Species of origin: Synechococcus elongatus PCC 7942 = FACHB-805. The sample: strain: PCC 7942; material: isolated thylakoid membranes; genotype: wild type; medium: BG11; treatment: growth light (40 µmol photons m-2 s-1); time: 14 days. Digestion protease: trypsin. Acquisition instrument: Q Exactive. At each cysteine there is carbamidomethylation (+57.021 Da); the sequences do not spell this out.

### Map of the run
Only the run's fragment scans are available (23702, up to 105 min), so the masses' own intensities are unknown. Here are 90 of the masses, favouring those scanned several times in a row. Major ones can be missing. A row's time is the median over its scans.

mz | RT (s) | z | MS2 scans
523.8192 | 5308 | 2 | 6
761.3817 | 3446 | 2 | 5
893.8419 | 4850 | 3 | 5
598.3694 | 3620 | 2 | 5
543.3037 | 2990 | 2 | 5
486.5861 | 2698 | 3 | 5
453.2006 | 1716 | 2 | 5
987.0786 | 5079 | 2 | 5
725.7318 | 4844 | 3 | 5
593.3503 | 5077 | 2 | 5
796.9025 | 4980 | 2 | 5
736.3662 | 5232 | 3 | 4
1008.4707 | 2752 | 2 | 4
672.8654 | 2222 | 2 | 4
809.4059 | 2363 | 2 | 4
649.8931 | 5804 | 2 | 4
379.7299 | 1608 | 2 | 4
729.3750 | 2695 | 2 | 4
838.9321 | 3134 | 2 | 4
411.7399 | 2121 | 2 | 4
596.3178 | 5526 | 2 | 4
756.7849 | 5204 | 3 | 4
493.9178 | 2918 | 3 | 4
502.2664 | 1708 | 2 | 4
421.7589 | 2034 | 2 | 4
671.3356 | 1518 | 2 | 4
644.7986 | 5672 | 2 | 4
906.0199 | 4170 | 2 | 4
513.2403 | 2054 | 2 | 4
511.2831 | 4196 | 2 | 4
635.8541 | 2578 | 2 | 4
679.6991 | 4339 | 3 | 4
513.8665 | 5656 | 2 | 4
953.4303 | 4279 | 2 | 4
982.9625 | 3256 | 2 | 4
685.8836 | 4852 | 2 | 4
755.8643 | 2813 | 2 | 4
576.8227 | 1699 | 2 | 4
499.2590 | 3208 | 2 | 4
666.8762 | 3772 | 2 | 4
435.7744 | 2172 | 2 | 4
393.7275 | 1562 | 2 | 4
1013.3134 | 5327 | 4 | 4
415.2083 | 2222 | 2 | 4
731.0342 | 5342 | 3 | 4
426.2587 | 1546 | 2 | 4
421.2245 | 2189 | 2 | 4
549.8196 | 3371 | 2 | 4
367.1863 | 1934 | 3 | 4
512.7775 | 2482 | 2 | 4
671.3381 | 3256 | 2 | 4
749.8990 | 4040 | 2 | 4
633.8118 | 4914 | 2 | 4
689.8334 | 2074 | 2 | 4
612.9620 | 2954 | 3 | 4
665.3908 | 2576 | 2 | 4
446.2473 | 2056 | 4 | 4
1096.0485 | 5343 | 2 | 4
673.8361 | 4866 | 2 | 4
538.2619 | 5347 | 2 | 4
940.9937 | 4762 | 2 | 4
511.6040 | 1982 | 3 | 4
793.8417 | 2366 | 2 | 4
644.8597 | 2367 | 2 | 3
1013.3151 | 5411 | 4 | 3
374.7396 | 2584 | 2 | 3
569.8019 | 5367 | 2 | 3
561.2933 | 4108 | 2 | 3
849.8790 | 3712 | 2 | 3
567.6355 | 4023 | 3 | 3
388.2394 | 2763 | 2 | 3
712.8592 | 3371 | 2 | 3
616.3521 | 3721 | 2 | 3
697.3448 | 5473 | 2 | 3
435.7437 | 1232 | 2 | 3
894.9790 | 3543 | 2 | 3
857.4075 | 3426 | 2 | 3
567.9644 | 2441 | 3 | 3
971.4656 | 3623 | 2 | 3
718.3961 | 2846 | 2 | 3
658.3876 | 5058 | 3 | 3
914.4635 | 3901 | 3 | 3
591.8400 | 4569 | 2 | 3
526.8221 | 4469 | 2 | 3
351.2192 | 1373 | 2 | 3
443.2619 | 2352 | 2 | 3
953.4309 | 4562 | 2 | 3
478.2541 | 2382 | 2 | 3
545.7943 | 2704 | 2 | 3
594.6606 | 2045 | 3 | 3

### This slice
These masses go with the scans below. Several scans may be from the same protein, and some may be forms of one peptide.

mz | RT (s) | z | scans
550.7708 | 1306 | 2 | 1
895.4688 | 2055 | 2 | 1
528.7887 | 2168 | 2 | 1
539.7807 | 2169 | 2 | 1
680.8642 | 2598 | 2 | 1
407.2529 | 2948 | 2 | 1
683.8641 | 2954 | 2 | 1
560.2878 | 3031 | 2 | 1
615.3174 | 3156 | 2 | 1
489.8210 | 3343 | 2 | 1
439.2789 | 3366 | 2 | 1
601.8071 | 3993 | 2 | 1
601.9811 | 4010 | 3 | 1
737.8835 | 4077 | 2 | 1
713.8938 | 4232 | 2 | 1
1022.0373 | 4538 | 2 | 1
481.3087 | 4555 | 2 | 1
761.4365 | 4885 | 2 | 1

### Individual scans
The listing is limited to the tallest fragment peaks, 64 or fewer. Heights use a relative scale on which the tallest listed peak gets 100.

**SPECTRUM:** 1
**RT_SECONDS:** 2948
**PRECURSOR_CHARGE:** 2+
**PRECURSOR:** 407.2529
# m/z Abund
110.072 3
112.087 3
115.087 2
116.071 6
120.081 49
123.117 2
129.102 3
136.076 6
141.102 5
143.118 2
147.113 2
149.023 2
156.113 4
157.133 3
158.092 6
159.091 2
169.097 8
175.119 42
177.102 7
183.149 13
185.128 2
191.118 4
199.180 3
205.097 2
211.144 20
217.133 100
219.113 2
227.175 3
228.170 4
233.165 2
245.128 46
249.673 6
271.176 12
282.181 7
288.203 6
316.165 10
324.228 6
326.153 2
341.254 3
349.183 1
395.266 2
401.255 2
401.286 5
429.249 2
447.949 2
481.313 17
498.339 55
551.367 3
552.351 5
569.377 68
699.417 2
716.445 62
Sequence: PFAPLLR (0.99)
Source protein: Oligopeptide-binding protein of oligopeptide ABC transporter (Synpcc7942_1169, Q31P20)
Annotation:
| m/z | ion |
|---|---|
| 175.119 | y1 |
| 288.203 | y2 |
| 401.286 | y3 |
| 498.339 | y4 |
| 249.673 | y4^2 |
| 569.377 | y5 |
| 716.445 | y6 |
| 245.128 | b2 |
| 316.165 | b3 |
| 158.092 | y1-NH3 |
| 271.176 | y2-NH3 |
| 481.313 | y4-NH3 |
| 552.351 | y5-NH3 |
| 699.417 | y6-NH3 |
| 217.133 | a2 |
| 141.102 | internal-AP-CO |
| 169.097 | internal-AP |
| 183.149 | internal-PL-CO |
| 191.118 | internal-FA-CO |
| 199.180 | internal-LL-CO |
| 211.144 | internal-PL |
| 219.113 | internal-FA |
| 227.175 | internal-LL |
| 282.181 | internal-APL |
| 324.228 | internal-PLL |
| 395.266 | internal-APLL |
| 429.249 | internal-FAPL |
| 112.087 | imm(R-NH3) |
| 120.081 | imm(F) |

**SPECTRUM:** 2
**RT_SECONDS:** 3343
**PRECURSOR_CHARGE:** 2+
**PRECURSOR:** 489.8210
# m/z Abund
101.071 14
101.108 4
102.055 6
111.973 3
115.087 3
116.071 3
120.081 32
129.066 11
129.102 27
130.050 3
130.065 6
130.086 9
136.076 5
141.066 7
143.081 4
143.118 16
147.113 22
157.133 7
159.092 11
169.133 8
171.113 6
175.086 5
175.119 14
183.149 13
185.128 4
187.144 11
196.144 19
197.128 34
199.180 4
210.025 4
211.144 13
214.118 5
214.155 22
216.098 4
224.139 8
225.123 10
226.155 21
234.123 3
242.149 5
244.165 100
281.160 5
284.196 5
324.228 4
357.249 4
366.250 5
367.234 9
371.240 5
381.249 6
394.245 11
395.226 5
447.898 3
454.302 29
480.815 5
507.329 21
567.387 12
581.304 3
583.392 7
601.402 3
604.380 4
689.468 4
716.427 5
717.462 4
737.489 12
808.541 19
Sequence: QLGLLPLPK (0.99)
Source protein: DUF3352 domain-containing protein (Synpcc7942_0687, Q31QF0)
Annotation:
| m/z | ion |
|---|---|
| 147.113 | y1 |
| 244.165 | y2 |
| 357.249 | y3 |
| 454.302 | y4 |
| 567.387 | y5 |
| 284.196 | y5^2 |
| 737.489 | y7 |
| 242.149 | b2 |
| 129.102 | y1-H2O |
| 130.086 | y1-NH3 |
| 226.155 | y2-H2O |
| 224.139 | b2-H2O |
| 225.123 | b2-NH3 |
| 281.160 | b3-H2O |
| 394.245 | b4-H2O |
| 395.226 | b4-NH3 |
| 507.329 | b5-H2O |
| 604.380 | b6-H2O |
| 717.462 | b7-H2O |
| 101.071 | a1 |
| 214.155 | a2 |
| 480.815 | parent-H2O^2 |
| 143.118 | internal-LG-CO |
| 171.113 | internal-LG |
| 183.149 | internal-LP-CO |
| 211.144 | internal-LP |
| 324.228 | internal-LLP |
| 381.249 | internal-GLLP |
| 101.108 | imm(K) |

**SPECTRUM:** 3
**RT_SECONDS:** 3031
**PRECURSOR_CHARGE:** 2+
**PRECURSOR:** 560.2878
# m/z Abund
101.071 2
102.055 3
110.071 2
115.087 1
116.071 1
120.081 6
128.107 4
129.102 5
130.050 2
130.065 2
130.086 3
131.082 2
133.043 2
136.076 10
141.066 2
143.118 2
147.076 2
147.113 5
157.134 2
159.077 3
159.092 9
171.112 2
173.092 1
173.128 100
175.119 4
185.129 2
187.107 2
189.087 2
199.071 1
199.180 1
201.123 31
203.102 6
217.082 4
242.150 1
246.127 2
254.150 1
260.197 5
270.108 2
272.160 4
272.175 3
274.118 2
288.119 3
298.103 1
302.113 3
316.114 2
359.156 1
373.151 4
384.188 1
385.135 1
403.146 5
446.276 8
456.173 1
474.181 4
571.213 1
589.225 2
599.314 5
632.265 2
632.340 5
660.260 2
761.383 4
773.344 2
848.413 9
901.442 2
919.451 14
Sequence: SLASEADWLK (0.99)
Source protein: DUF3352 domain-containing protein (Synpcc7942_0687, Q31QF0)
Annotation:
| m/z | ion |
|---|---|
| 147.113 | y1 |
| 260.197 | y2 |
| 446.276 | y3 |
| 632.340 | y5 |
| 761.383 | y6 |
| 848.413 | y7 |
| 919.451 | y8 |
| 201.123 | b2 |
| 272.160 | b3 |
| 129.102 | y1-H2O |
| 130.086 | y1-NH3 |
| 901.442 | y8-H2O |
| 254.150 | b3-H2O |
| 173.128 | a2 |
| 131.082 | internal-AS-CO |
| 141.066 | internal-AS-H2O |
| 157.134 | internal-LA-CO |
| 159.077 | internal-AS |
| 185.129 | internal-LA |
| 189.087 | internal-SE-CO |
| 199.071 | internal-SE-H2O |
| 217.082 | internal-SE |
| 270.108 | internal-ASE-H2O |
| 274.118 | internal-DW-CO |
| 288.119 | internal-ASE |
| 298.103 | internal-EAD-H2O |
| 302.113 | internal-DW |
| 316.114 | internal-EAD |
| 359.156 | internal-ASEA |
| 373.151 | internal-ADW |
| 403.146 | internal-SEAD |
| 102.055 | imm(E) |
| 159.092 | imm(W) |

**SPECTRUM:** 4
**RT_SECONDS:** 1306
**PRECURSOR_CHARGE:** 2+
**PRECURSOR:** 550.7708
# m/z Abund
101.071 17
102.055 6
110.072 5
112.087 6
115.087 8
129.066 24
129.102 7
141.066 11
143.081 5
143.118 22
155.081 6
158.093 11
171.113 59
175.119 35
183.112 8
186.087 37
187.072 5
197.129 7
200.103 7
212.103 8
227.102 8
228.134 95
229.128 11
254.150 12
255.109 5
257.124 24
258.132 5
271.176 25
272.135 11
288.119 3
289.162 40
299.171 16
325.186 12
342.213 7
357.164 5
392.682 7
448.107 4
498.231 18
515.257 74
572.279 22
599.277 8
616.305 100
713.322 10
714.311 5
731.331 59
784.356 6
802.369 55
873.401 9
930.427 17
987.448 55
Sequence: LGGAADTPENR (0.99)
Source protein: Glutathione peroxidase (sel0033, Q8GMQ9)
Annotation:
| m/z | ion |
|---|---|
| 175.119 | y1 |
| 289.162 | y2 |
| 515.257 | y4 |
| 616.305 | y5 |
| 731.331 | y6 |
| 802.369 | y7 |
| 873.401 | y8 |
| 930.427 | y9 |
| 987.448 | y10 |
| 171.113 | b2 |
| 228.134 | b3 |
| 299.171 | b4 |
| 158.093 | y1-NH3 |
| 272.135 | y2-NH3 |
| 498.231 | y4-NH3 |
| 599.277 | y5-NH3 |
| 713.322 | y6-H2O |
| 714.311 | y6-NH3 |
| 357.164 | y6-H2O^2 |
| 784.356 | y7-H2O |
| 392.682 | y7-H2O^2 |
| 143.118 | a2 |
| 271.176 | a4 |
| 101.071 | internal-GA-CO |
| 115.087 | internal-AA-CO |
| 129.066 | internal-GA |
| 143.081 | internal-AA |
| 186.087 | internal-GGA |
| 187.072 | internal-AD |
| 200.103 | internal-GAA |
| 227.102 | internal-PE |
| 257.124 | internal-GGAA |
| 288.119 | internal-ADT |
| 102.055 | imm(E) |
| 112.087 | imm(R-NH3) |

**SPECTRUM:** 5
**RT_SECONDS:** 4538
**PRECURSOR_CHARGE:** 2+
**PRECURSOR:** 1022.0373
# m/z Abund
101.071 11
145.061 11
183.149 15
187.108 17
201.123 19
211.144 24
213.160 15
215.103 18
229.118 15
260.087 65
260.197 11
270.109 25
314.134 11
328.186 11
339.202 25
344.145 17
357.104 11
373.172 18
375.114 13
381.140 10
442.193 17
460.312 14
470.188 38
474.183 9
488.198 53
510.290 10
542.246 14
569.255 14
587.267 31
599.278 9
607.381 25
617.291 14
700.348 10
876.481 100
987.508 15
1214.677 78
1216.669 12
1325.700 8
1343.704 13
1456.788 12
Sequence: SGDLDVLEPIQPGDFSLLK (0.99)
Source protein: Oligopeptide-binding protein of oligopeptide ABC transporter (Synpcc7942_1169, Q31P20)
Annotation:
| m/z | ion |
|---|---|
| 260.197 | y2 |
| 460.312 | y4 |
| 607.381 | y5 |
| 876.481 | y8 |
| 1214.677 | y11 |
| 145.061 | b2 |
| 260.087 | b3 |
| 373.172 | b4 |
| 488.198 | b5 |
| 587.267 | b6 |
| 700.348 | b7 |
| 987.508 | y9-NH3 |
| 1325.700 | y12-H2O |
| 470.188 | b5-H2O |
| 569.255 | b6-H2O |
| 183.149 | internal-PI-CO |
| 187.108 | internal-DV-CO |
| 201.123 | internal-SL |
| 211.144 | internal-PI |
| 213.160 | internal-VL |
| 215.103 | internal-DV |
| 229.118 | internal-DL |
| 270.109 | internal-PGD |
| 328.186 | internal-LDV |
| 339.202 | internal-PIQ |
| 344.145 | internal-DLD |
| 617.291 | internal-PGDFSL |
| 101.071 | imm(Q) |

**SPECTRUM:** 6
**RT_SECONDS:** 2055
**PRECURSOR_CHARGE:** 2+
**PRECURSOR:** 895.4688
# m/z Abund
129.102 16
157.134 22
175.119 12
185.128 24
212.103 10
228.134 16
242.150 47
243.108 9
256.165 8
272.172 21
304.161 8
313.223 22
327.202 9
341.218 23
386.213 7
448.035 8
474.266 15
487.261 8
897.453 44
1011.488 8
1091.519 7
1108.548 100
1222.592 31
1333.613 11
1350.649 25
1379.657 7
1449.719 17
Sequence: AIGVVQNPNPANQSQPR (0.99)
Source protein: DUF3352 domain-containing protein (Synpcc7942_0687, Q31QF0)
Annotation:
| m/z | ion |
|---|---|
| 175.119 | y1 |
| 272.172 | y2 |
| 487.261 | y4 |
| 897.453 | y8 |
| 1011.488 | y9 |
| 1108.548 | y10 |
| 1222.592 | y11 |
| 1350.649 | y12 |
| 1449.719 | y13 |
| 185.128 | b2 |
| 242.150 | b3 |
| 341.218 | b4 |
| 1091.519 | y10-NH3 |
| 1333.613 | y12-NH3 |
| 157.134 | a2 |
| 313.223 | a4 |
| 212.103 | internal-NP |
| 228.134 | internal-VQ |
| 243.108 | internal-QN |
| 256.165 | internal-GVV |
| 327.202 | internal-VVQ |

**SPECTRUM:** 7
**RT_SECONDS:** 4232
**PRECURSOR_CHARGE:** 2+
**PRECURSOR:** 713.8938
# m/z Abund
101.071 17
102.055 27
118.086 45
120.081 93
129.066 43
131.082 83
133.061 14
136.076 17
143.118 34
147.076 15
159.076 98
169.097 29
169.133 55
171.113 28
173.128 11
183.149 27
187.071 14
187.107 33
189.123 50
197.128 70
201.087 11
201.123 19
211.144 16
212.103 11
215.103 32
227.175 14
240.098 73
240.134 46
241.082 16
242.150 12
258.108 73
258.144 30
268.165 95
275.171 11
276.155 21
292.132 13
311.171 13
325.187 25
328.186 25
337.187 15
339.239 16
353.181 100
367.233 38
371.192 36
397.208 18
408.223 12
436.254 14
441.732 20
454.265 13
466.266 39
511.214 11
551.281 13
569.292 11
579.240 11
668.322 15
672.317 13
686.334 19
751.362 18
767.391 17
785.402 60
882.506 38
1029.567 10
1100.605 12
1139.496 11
Sequence: no confident match

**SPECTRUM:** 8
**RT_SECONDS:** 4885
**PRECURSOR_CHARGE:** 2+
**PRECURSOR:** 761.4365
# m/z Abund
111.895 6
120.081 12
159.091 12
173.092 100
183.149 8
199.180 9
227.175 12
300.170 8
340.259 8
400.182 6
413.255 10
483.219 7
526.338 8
Sequence: LLLWLPSSQTPIPG (0.70)
Source protein: DUF3352 domain-containing protein (Synpcc7942_0687, Q31QF0), if the peptide is right
Annotation:
| m/z | ion |
|---|---|
| 173.092 | y2 |
| 227.175 | b2 |
| 340.259 | b3 |
| 526.338 | b4 |
| 199.180 | a2 |
| 300.170 | internal-LW |
| 400.182 | internal-PSSQ |
| 413.255 | internal-LLW |
| 159.091 | imm(W) |

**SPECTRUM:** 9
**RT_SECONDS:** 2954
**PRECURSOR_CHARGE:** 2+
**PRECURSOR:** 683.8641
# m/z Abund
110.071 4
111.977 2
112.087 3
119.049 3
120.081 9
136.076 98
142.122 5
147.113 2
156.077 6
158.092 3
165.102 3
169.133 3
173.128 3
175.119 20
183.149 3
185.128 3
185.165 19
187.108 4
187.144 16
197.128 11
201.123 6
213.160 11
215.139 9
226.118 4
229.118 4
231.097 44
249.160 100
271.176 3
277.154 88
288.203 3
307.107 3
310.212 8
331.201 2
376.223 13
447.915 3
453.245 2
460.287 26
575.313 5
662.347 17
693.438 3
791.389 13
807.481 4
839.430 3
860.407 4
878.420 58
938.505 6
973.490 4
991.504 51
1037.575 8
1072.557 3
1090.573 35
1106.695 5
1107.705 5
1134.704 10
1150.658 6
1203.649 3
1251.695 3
Sequence: YLVLSESDATLR (0.99)
Source protein: DUF3352 domain-containing protein (Synpcc7942_0687, Q31QF0)
Annotation:
| m/z | ion |
|---|---|
| 175.119 | y1 |
| 288.203 | y2 |
| 460.287 | y4 |
| 575.313 | y5 |
| 662.347 | y6 |
| 791.389 | y7 |
| 878.420 | y8 |
| 991.504 | y9 |
| 1090.573 | y10 |
| 1203.649 | y11 |
| 277.154 | b2 |
| 376.223 | b3 |
| 158.092 | y1-NH3 |
| 271.176 | y2-NH3 |
| 860.407 | y8-H2O |
| 973.490 | y9-H2O |
| 1072.557 | y10-H2O |
| 249.160 | a2 |
| 173.128 | internal-LS-CO |
| 185.165 | internal-LV-CO |
| 187.144 | internal-TL-CO |
| 197.128 | internal-TL-H2O |
| 201.123 | internal-LS |
| 213.160 | internal-LV |
| 215.139 | internal-TL |
| 112.087 | imm(R-NH3) |
| 136.076 | imm(Y) |

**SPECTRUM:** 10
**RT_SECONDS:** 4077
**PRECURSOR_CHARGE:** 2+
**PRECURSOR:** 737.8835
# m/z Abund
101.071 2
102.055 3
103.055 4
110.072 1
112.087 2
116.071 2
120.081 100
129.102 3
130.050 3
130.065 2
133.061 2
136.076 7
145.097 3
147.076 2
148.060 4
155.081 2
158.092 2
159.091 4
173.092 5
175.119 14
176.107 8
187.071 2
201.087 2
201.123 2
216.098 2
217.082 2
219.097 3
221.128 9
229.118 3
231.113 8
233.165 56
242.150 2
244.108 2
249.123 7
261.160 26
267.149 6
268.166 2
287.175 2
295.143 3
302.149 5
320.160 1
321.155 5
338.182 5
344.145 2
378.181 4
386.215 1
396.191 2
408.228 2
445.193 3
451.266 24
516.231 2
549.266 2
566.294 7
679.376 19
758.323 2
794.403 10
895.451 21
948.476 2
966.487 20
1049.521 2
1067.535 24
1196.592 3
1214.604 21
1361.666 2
Sequence: LFFTATDLDIYR (0.99)
Source protein: Uncharacterized protein (Synpcc7942_0379, Q31RA8)
Annotation:
| m/z | ion |
|---|---|
| 175.119 | y1 |
| 338.182 | y2 |
| 451.266 | y3 |
| 566.294 | y4 |
| 679.376 | y5 |
| 794.403 | y6 |
| 895.451 | y7 |
| 966.487 | y8 |
| 1067.535 | y9 |
| 1214.604 | y10 |
| 1361.666 | y11 |
| 261.160 | b2 |
| 408.228 | b3 |
| 158.092 | y1-NH3 |
| 321.155 | y2-NH3 |
| 549.266 | y4-NH3 |
| 948.476 | y8-H2O |
| 1049.521 | y9-H2O |
| 1196.592 | y10-H2O |
| 233.165 | a2 |
| 145.097 | internal-TA-CO |
| 155.081 | internal-TA-H2O |
| 173.092 | internal-TA |
| 201.123 | internal-DL-CO |
| 217.082 | internal-TD |
| 221.128 | internal-FT-CO |
| 229.118 | internal-DL |
| 231.113 | internal-FT-H2O |
| 249.123 | internal-FT |
| 267.149 | internal-FF-CO |
| 295.143 | internal-FF |
| 302.149 | internal-FTA-H2O |
| 320.160 | internal-FTA |
| 344.145 | internal-DLD |
| 378.181 | internal-FFT-H2O |
| 396.191 | internal-FFT |
| 445.193 | internal-TDLD |
| 112.087 | imm(R-NH3) |
| 120.081 | imm(F) |
| 136.076 | imm(Y) |

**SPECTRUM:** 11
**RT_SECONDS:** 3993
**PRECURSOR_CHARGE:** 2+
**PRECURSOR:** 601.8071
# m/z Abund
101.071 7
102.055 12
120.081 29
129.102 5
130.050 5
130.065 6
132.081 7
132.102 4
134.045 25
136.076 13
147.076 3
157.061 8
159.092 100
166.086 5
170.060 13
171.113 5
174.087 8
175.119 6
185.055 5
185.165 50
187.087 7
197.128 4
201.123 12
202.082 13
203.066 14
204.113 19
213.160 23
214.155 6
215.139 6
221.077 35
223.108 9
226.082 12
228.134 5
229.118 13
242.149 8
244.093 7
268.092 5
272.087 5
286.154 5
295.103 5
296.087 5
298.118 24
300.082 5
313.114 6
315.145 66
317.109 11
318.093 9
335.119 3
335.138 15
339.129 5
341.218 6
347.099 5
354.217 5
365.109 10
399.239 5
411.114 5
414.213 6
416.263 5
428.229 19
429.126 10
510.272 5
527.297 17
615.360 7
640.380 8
Sequence: LVWQIVENSD (0.99)
Source protein: Oligopeptide-binding protein of oligopeptide ABC transporter (Synpcc7942_1169, Q31P20)
Annotation:
| m/z | ion |
|---|---|
| 134.045 | y1 |
| 221.077 | y2 |
| 335.119 | y3 |
| 213.160 | b2 |
| 399.239 | b3 |
| 527.297 | b4 |
| 640.380 | b5 |
| 203.066 | y2-H2O |
| 317.109 | y3-H2O |
| 318.093 | y3-NH3 |
| 510.272 | b4-NH3 |
| 185.165 | a2 |
| 341.218 | internal-QIV |
| 414.213 | internal-VWQ |
| 428.229 | internal-WQI |
| 101.071 | imm(Q) |
| 102.055 | imm(E) |
| 159.092 | imm(W) |

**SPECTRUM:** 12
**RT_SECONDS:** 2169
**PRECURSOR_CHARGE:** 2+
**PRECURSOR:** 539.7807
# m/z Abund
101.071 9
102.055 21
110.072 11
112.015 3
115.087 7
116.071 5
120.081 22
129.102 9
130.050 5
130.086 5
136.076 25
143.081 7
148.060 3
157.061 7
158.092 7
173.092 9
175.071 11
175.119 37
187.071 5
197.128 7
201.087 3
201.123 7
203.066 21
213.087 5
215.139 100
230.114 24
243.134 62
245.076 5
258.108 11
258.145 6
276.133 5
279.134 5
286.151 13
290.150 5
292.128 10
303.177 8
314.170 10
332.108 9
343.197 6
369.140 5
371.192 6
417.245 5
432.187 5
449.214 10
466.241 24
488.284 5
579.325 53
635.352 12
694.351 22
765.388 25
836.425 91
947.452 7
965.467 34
Sequence: IEAADIYQR (0.99)
Source protein: Glutathione peroxidase (sel0033, Q8GMQ9)
Annotation:
| m/z | ion |
|---|---|
| 175.119 | y1 |
| 303.177 | y2 |
| 466.241 | y3 |
| 579.325 | y4 |
| 694.351 | y5 |
| 765.388 | y6 |
| 836.425 | y7 |
| 965.467 | y8 |
| 243.134 | b2 |
| 314.170 | b3 |
| 158.092 | y1-NH3 |
| 286.151 | y2-NH3 |
| 449.214 | y3-NH3 |
| 947.452 | y8-H2O |
| 215.139 | a2 |
| 115.087 | internal-AA-CO |
| 143.081 | internal-AA |
| 173.092 | internal-EA-CO |
| 187.071 | internal-AD |
| 201.087 | internal-EA |
| 258.108 | internal-AAD |
| 292.128 | internal-YQ |
| 371.192 | internal-AADI |
| 101.071 | imm(Q) |
| 102.055 | imm(E) |
| 136.076 | imm(Y) |
Probably co-isolated: SDEIFAAAQK (2+, m/z 540.27): b2 203.066, b3 332.108, y4 417.245, y5 488.284, y6 635.352

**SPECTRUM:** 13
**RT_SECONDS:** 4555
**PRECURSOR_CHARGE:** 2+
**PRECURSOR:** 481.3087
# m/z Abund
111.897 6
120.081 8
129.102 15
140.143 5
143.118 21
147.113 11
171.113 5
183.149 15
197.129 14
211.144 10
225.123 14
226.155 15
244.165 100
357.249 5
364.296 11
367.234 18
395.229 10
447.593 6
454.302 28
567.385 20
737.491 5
Against scan 2, this peptide measures about 17.02 Da lighter. Shared peaks include that scan's y1, y2, y3, y4, y5 and y7. Moved by the same mass: scan 2's b2 to 225.123.
Sequence: (pyro)-QLGLLPLPK (0.99)
Source protein: DUF3352 domain-containing protein (Synpcc7942_0687, Q31QF0)
Annotation:
| m/z | ion |
|---|---|
| 147.113 | y1 |
| 244.165 | y2 |
| 357.249 | y3 |
| 454.302 | y4 |
| 567.385 | y5 |
| 737.491 | y7 |
| 225.123 | b2 |
| 395.229 | b4 |
| 129.102 | y1-H2O |
| 226.155 | y2-H2O |
| 197.129 | a2 |
| 367.234 | a4 |
| 143.118 | internal-LG-CO |
| 171.113 | internal-LG |
| 183.149 | internal-LP-CO |
| 211.144 | internal-LP |

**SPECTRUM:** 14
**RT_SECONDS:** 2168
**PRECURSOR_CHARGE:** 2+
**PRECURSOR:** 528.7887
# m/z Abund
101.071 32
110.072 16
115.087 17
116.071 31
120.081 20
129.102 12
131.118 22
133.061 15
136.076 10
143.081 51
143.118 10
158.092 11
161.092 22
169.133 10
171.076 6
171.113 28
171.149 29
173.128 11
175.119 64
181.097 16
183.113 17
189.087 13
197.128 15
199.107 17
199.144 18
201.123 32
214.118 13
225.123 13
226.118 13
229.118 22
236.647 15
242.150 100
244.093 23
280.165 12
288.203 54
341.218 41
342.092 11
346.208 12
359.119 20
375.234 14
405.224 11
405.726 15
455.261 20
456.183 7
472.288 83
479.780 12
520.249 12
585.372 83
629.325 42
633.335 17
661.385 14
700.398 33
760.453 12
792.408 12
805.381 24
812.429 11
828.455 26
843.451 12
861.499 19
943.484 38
Sequence: IDQDLPTVR (0.99)
Source protein: Oligopeptide-binding protein of oligopeptide ABC transporter (Synpcc7942_1169, Q31P20)
Annotation:
| m/z | ion |
|---|---|
| 175.119 | y1 |
| 375.234 | y3 |
| 472.288 | y4 |
| 236.647 | y4^2 |
| 585.372 | y5 |
| 700.398 | y6 |
| 828.455 | y7 |
| 943.484 | y8 |
| 229.118 | b2 |
| 158.092 | y1-NH3 |
| 455.261 | y4-NH3 |
| 405.726 | y7-H2O^2 |
| 201.123 | a2 |
| 359.119 | internal-DQD |
| 101.071 | imm(Q) |

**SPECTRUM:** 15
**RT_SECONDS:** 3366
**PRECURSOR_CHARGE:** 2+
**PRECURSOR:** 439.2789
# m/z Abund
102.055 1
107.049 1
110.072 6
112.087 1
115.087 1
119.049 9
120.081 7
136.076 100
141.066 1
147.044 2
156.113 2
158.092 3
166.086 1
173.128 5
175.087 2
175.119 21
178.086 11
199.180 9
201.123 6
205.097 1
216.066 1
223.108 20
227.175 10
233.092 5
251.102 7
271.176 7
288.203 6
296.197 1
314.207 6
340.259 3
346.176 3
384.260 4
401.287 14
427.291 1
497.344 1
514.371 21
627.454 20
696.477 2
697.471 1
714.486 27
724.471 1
Sequence: YSLLLLR (0.99)
Source protein: DUF3352 domain-containing protein (Synpcc7942_0687, Q31QF0)
Annotation:
| m/z | ion |
|---|---|
| 175.119 | y1 |
| 288.203 | y2 |
| 401.287 | y3 |
| 514.371 | y4 |
| 627.454 | y5 |
| 714.486 | y6 |
| 251.102 | b2 |
| 158.092 | y1-NH3 |
| 271.176 | y2-NH3 |
| 384.260 | y3-NH3 |
| 497.344 | y4-NH3 |
| 696.477 | y6-H2O |
| 233.092 | b2-H2O |
| 346.176 | b3-H2O |
| 223.108 | a2 |
| 173.128 | internal-SL-CO |
| 199.180 | internal-LL-CO |
| 201.123 | internal-SL |
| 227.175 | internal-LL |
| 296.197 | internal-SLL-H2O |
| 314.207 | internal-SLL |
| 340.259 | internal-LLL |
| 427.291 | internal-SLLL |
| 112.087 | imm(R-NH3) |
| 136.076 | imm(Y) |

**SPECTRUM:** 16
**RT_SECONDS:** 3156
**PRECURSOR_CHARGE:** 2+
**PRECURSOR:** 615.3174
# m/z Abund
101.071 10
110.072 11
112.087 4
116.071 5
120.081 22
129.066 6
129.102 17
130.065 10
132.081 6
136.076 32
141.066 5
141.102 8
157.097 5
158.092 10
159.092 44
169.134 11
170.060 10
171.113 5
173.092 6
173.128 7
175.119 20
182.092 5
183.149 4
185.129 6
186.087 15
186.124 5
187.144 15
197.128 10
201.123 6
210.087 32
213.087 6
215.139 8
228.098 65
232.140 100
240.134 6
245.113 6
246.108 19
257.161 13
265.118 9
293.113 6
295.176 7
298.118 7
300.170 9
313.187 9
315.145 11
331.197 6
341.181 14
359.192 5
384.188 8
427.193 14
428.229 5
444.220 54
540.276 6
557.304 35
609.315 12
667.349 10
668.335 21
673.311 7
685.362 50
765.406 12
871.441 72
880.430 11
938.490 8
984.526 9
Sequence: GSTLWQLPDGR (0.99)
Source protein: DUF3352 domain-containing protein (Synpcc7942_0687, Q31QF0)
Annotation:
| m/z | ion |
|---|---|
| 175.119 | y1 |
| 232.140 | y2 |
| 444.220 | y4 |
| 557.304 | y5 |
| 685.362 | y6 |
| 871.441 | y7 |
| 984.526 | y8 |
| 246.108 | b3 |
| 359.192 | b4 |
| 158.092 | y1-NH3 |
| 427.193 | y4-NH3 |
| 540.276 | y5-NH3 |
| 667.349 | y6-H2O |
| 668.335 | y6-NH3 |
| 228.098 | b3-H2O |
| 341.181 | b4-H2O |
| 331.197 | a4 |
| 187.144 | internal-TL-CO |
| 197.128 | internal-TL-H2O |
| 213.087 | internal-PD |
| 215.139 | internal-TL |
| 300.170 | internal-LW |
| 315.145 | internal-WQ |
| 428.229 | internal-LWQ |
| 101.071 | imm(Q) |
| 112.087 | imm(R-NH3) |
| 159.092 | imm(W) |

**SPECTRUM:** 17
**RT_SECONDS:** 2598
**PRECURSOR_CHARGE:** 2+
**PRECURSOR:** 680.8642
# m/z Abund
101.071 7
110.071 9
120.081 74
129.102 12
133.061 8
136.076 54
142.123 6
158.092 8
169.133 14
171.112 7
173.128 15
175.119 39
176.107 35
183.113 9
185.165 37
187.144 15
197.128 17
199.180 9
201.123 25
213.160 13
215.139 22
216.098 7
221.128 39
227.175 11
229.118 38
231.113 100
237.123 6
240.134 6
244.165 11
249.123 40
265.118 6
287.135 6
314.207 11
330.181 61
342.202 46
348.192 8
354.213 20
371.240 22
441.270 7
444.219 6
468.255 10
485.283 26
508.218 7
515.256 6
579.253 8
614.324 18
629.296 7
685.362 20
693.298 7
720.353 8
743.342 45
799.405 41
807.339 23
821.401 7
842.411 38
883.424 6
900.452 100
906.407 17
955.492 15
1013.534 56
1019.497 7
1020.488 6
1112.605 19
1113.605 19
Sequence: FTVITNAENPVR (0.99)
Source protein: Oligopeptide-binding protein of oligopeptide ABC transporter (Synpcc7942_1169, Q31P20)
Annotation:
| m/z | ion |
|---|---|
| 175.119 | y1 |
| 371.240 | y3 |
| 485.283 | y4 |
| 614.324 | y5 |
| 685.362 | y6 |
| 799.405 | y7 |
| 900.452 | y8 |
| 1013.534 | y9 |
| 1112.605 | y10 |
| 249.123 | b2 |
| 348.192 | b3 |
| 158.092 | y1-NH3 |
| 354.213 | y3-NH3 |
| 468.255 | y4-NH3 |
| 883.424 | y8-NH3 |
| 231.113 | b2-H2O |
| 330.181 | b3-H2O |
| 221.128 | a2 |
| 169.133 | internal-PV-CO |
| 173.128 | internal-TV-CO |
| 183.113 | internal-TV-H2O |
| 185.165 | internal-VI-CO |
| 187.144 | internal-IT-CO |
| 197.128 | internal-PV |
| 201.123 | internal-TV |
| 213.160 | internal-VI |
| 215.139 | internal-IT |
| 216.098 | internal-TN |
| 287.135 | internal-TNA |
| 314.207 | internal-TVI |
| 120.081 | imm(F) |
| 1113.605 | y10+i |

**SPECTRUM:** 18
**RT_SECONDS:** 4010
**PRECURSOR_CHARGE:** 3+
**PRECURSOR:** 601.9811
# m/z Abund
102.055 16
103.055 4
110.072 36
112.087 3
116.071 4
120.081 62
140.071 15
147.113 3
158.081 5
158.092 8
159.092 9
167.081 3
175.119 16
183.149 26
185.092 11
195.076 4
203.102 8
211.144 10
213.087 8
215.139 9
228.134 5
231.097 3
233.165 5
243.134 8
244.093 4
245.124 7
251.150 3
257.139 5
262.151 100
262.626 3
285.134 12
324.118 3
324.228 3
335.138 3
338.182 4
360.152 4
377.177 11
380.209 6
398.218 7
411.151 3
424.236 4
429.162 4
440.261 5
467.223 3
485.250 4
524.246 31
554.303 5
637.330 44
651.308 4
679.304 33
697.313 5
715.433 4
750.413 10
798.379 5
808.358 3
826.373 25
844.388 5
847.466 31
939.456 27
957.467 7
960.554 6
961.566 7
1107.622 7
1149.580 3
Sequence: ETESIHFLPILFDSR (0.99)
Source protein: Uncharacterized protein (Synpcc7942_0379, Q31RA8)
Annotation:
| m/z | ion |
|---|---|
| 175.119 | y1 |
| 262.151 | y2 |
| 377.177 | y3 |
| 524.246 | y4 |
| 262.626 | y4^2 |
| 637.330 | y5 |
| 750.413 | y6 |
| 847.466 | y7 |
| 424.236 | y7^2 |
| 960.554 | y8 |
| 1107.622 | y9 |
| 231.097 | b2 |
| 697.313 | b6 |
| 844.388 | b7 |
| 957.467 | b8 |
| 158.092 | y1-NH3 |
| 245.124 | y2-NH3 |
| 360.152 | y3-NH3 |
| 213.087 | b2-H2O |
| 429.162 | b4-H2O |
| 679.304 | b6-H2O |
| 826.373 | b7-H2O |
| 939.456 | b8-H2O |
| 102.055 | a1 |
| 203.102 | a2 |
| 183.149 | internal-LP-CO |
| 211.144 | internal-LP |
| 251.150 | internal-IH |
| 257.139 | internal-HF-CO |
| 285.134 | internal-HF |
| 324.228 | internal-LPI |
| 338.182 | internal-SIH |
| 398.218 | internal-IHF |
| 467.223 | internal-ESIH |
| 485.250 | internal-SIHF |
| 110.072 | imm(H) |
| 112.087 | imm(R-NH3) |
| 120.081 | imm(F) |
| 961.566 | y8+i |

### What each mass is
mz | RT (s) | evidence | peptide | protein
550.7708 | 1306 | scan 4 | LGGAADTPENR | Glutathione peroxidase (Q8GMQ9)
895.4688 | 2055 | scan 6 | AIGVVQNPNPANQSQPR | DUF3352 domain-containing protein (Q31QF0)
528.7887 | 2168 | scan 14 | IDQDLPTVR | Oligopeptide-binding protein of oligopeptide ABC transporter (Q31P20)
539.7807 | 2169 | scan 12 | IEAADIYQR | Glutathione peroxidase (Q8GMQ9)
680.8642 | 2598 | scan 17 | FTVITNAENPVR | Oligopeptide-binding protein of oligopeptide ABC transporter (Q31P20)
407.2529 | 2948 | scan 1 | PFAPLLR | Oligopeptide-binding protein of oligopeptide ABC transporter (Q31P20)
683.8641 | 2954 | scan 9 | YLVLSESDATLR | DUF3352 domain-containing protein (Q31QF0)
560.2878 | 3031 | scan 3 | SLASEADWLK | DUF3352 domain-containing protein (Q31QF0)
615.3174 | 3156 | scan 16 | GSTLWQLPDGR | DUF3352 domain-containing protein (Q31QF0)
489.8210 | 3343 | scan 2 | QLGLLPLPK | DUF3352 domain-containing protein (Q31QF0)
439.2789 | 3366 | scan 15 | YSLLLLR | DUF3352 domain-containing protein (Q31QF0)
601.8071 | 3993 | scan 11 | LVWQIVENSD | Oligopeptide-binding protein of oligopeptide ABC transporter (Q31P20)
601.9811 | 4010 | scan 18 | ETESIHFLPILFDSR | Uncharacterized protein (Q31RA8)
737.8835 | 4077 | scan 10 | LFFTATDLDIYR | Uncharacterized protein (Q31RA8)
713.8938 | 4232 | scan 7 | unknown | -
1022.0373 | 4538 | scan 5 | SGDLDVLEPIQPGDFSLLK | Oligopeptide-binding protein of oligopeptide ABC transporter (Q31P20)
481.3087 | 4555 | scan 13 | (pyro)-QLGLLPLPK | DUF3352 domain-containing protein (Q31QF0)
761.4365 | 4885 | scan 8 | LLLWLPSSQTPIPG (uncertain) | DUF3352 domain-containing protein (Q31QF0), if the peptide is right

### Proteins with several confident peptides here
- Scans 1, 5, 11, 14 and 17: 5 peptides of Oligopeptide-binding protein of oligopeptide ABC transporter (Synpcc7942_1169, Q31P20). These scans cover residues 139-147, 161-167, 248-257, 265-283 and 413-424 of its 587 residues.
- Scans 2, 3, 6, 9, 13, 15 and 16: 6 peptides of DUF3352 domain-containing protein (Synpcc7942_0687, Q31QF0). These scans cover residues 86-95, 177-183, 186-197, 358-374, 413-423 and 483-491 of its 539 residues. Scan 8 may belong here too.
- Scans 4 and 12: 2 peptides of Glutathione peroxidase (sel0033, Q8GMQ9). These scans cover residues 136-144 and 159-169 of its 188 residues.
- Scans 10 and 18: 2 peptides of Uncharacterized protein (Synpcc7942_0379, Q31RA8). These scans cover residues 58-69 and 100-114 of its 127 residues.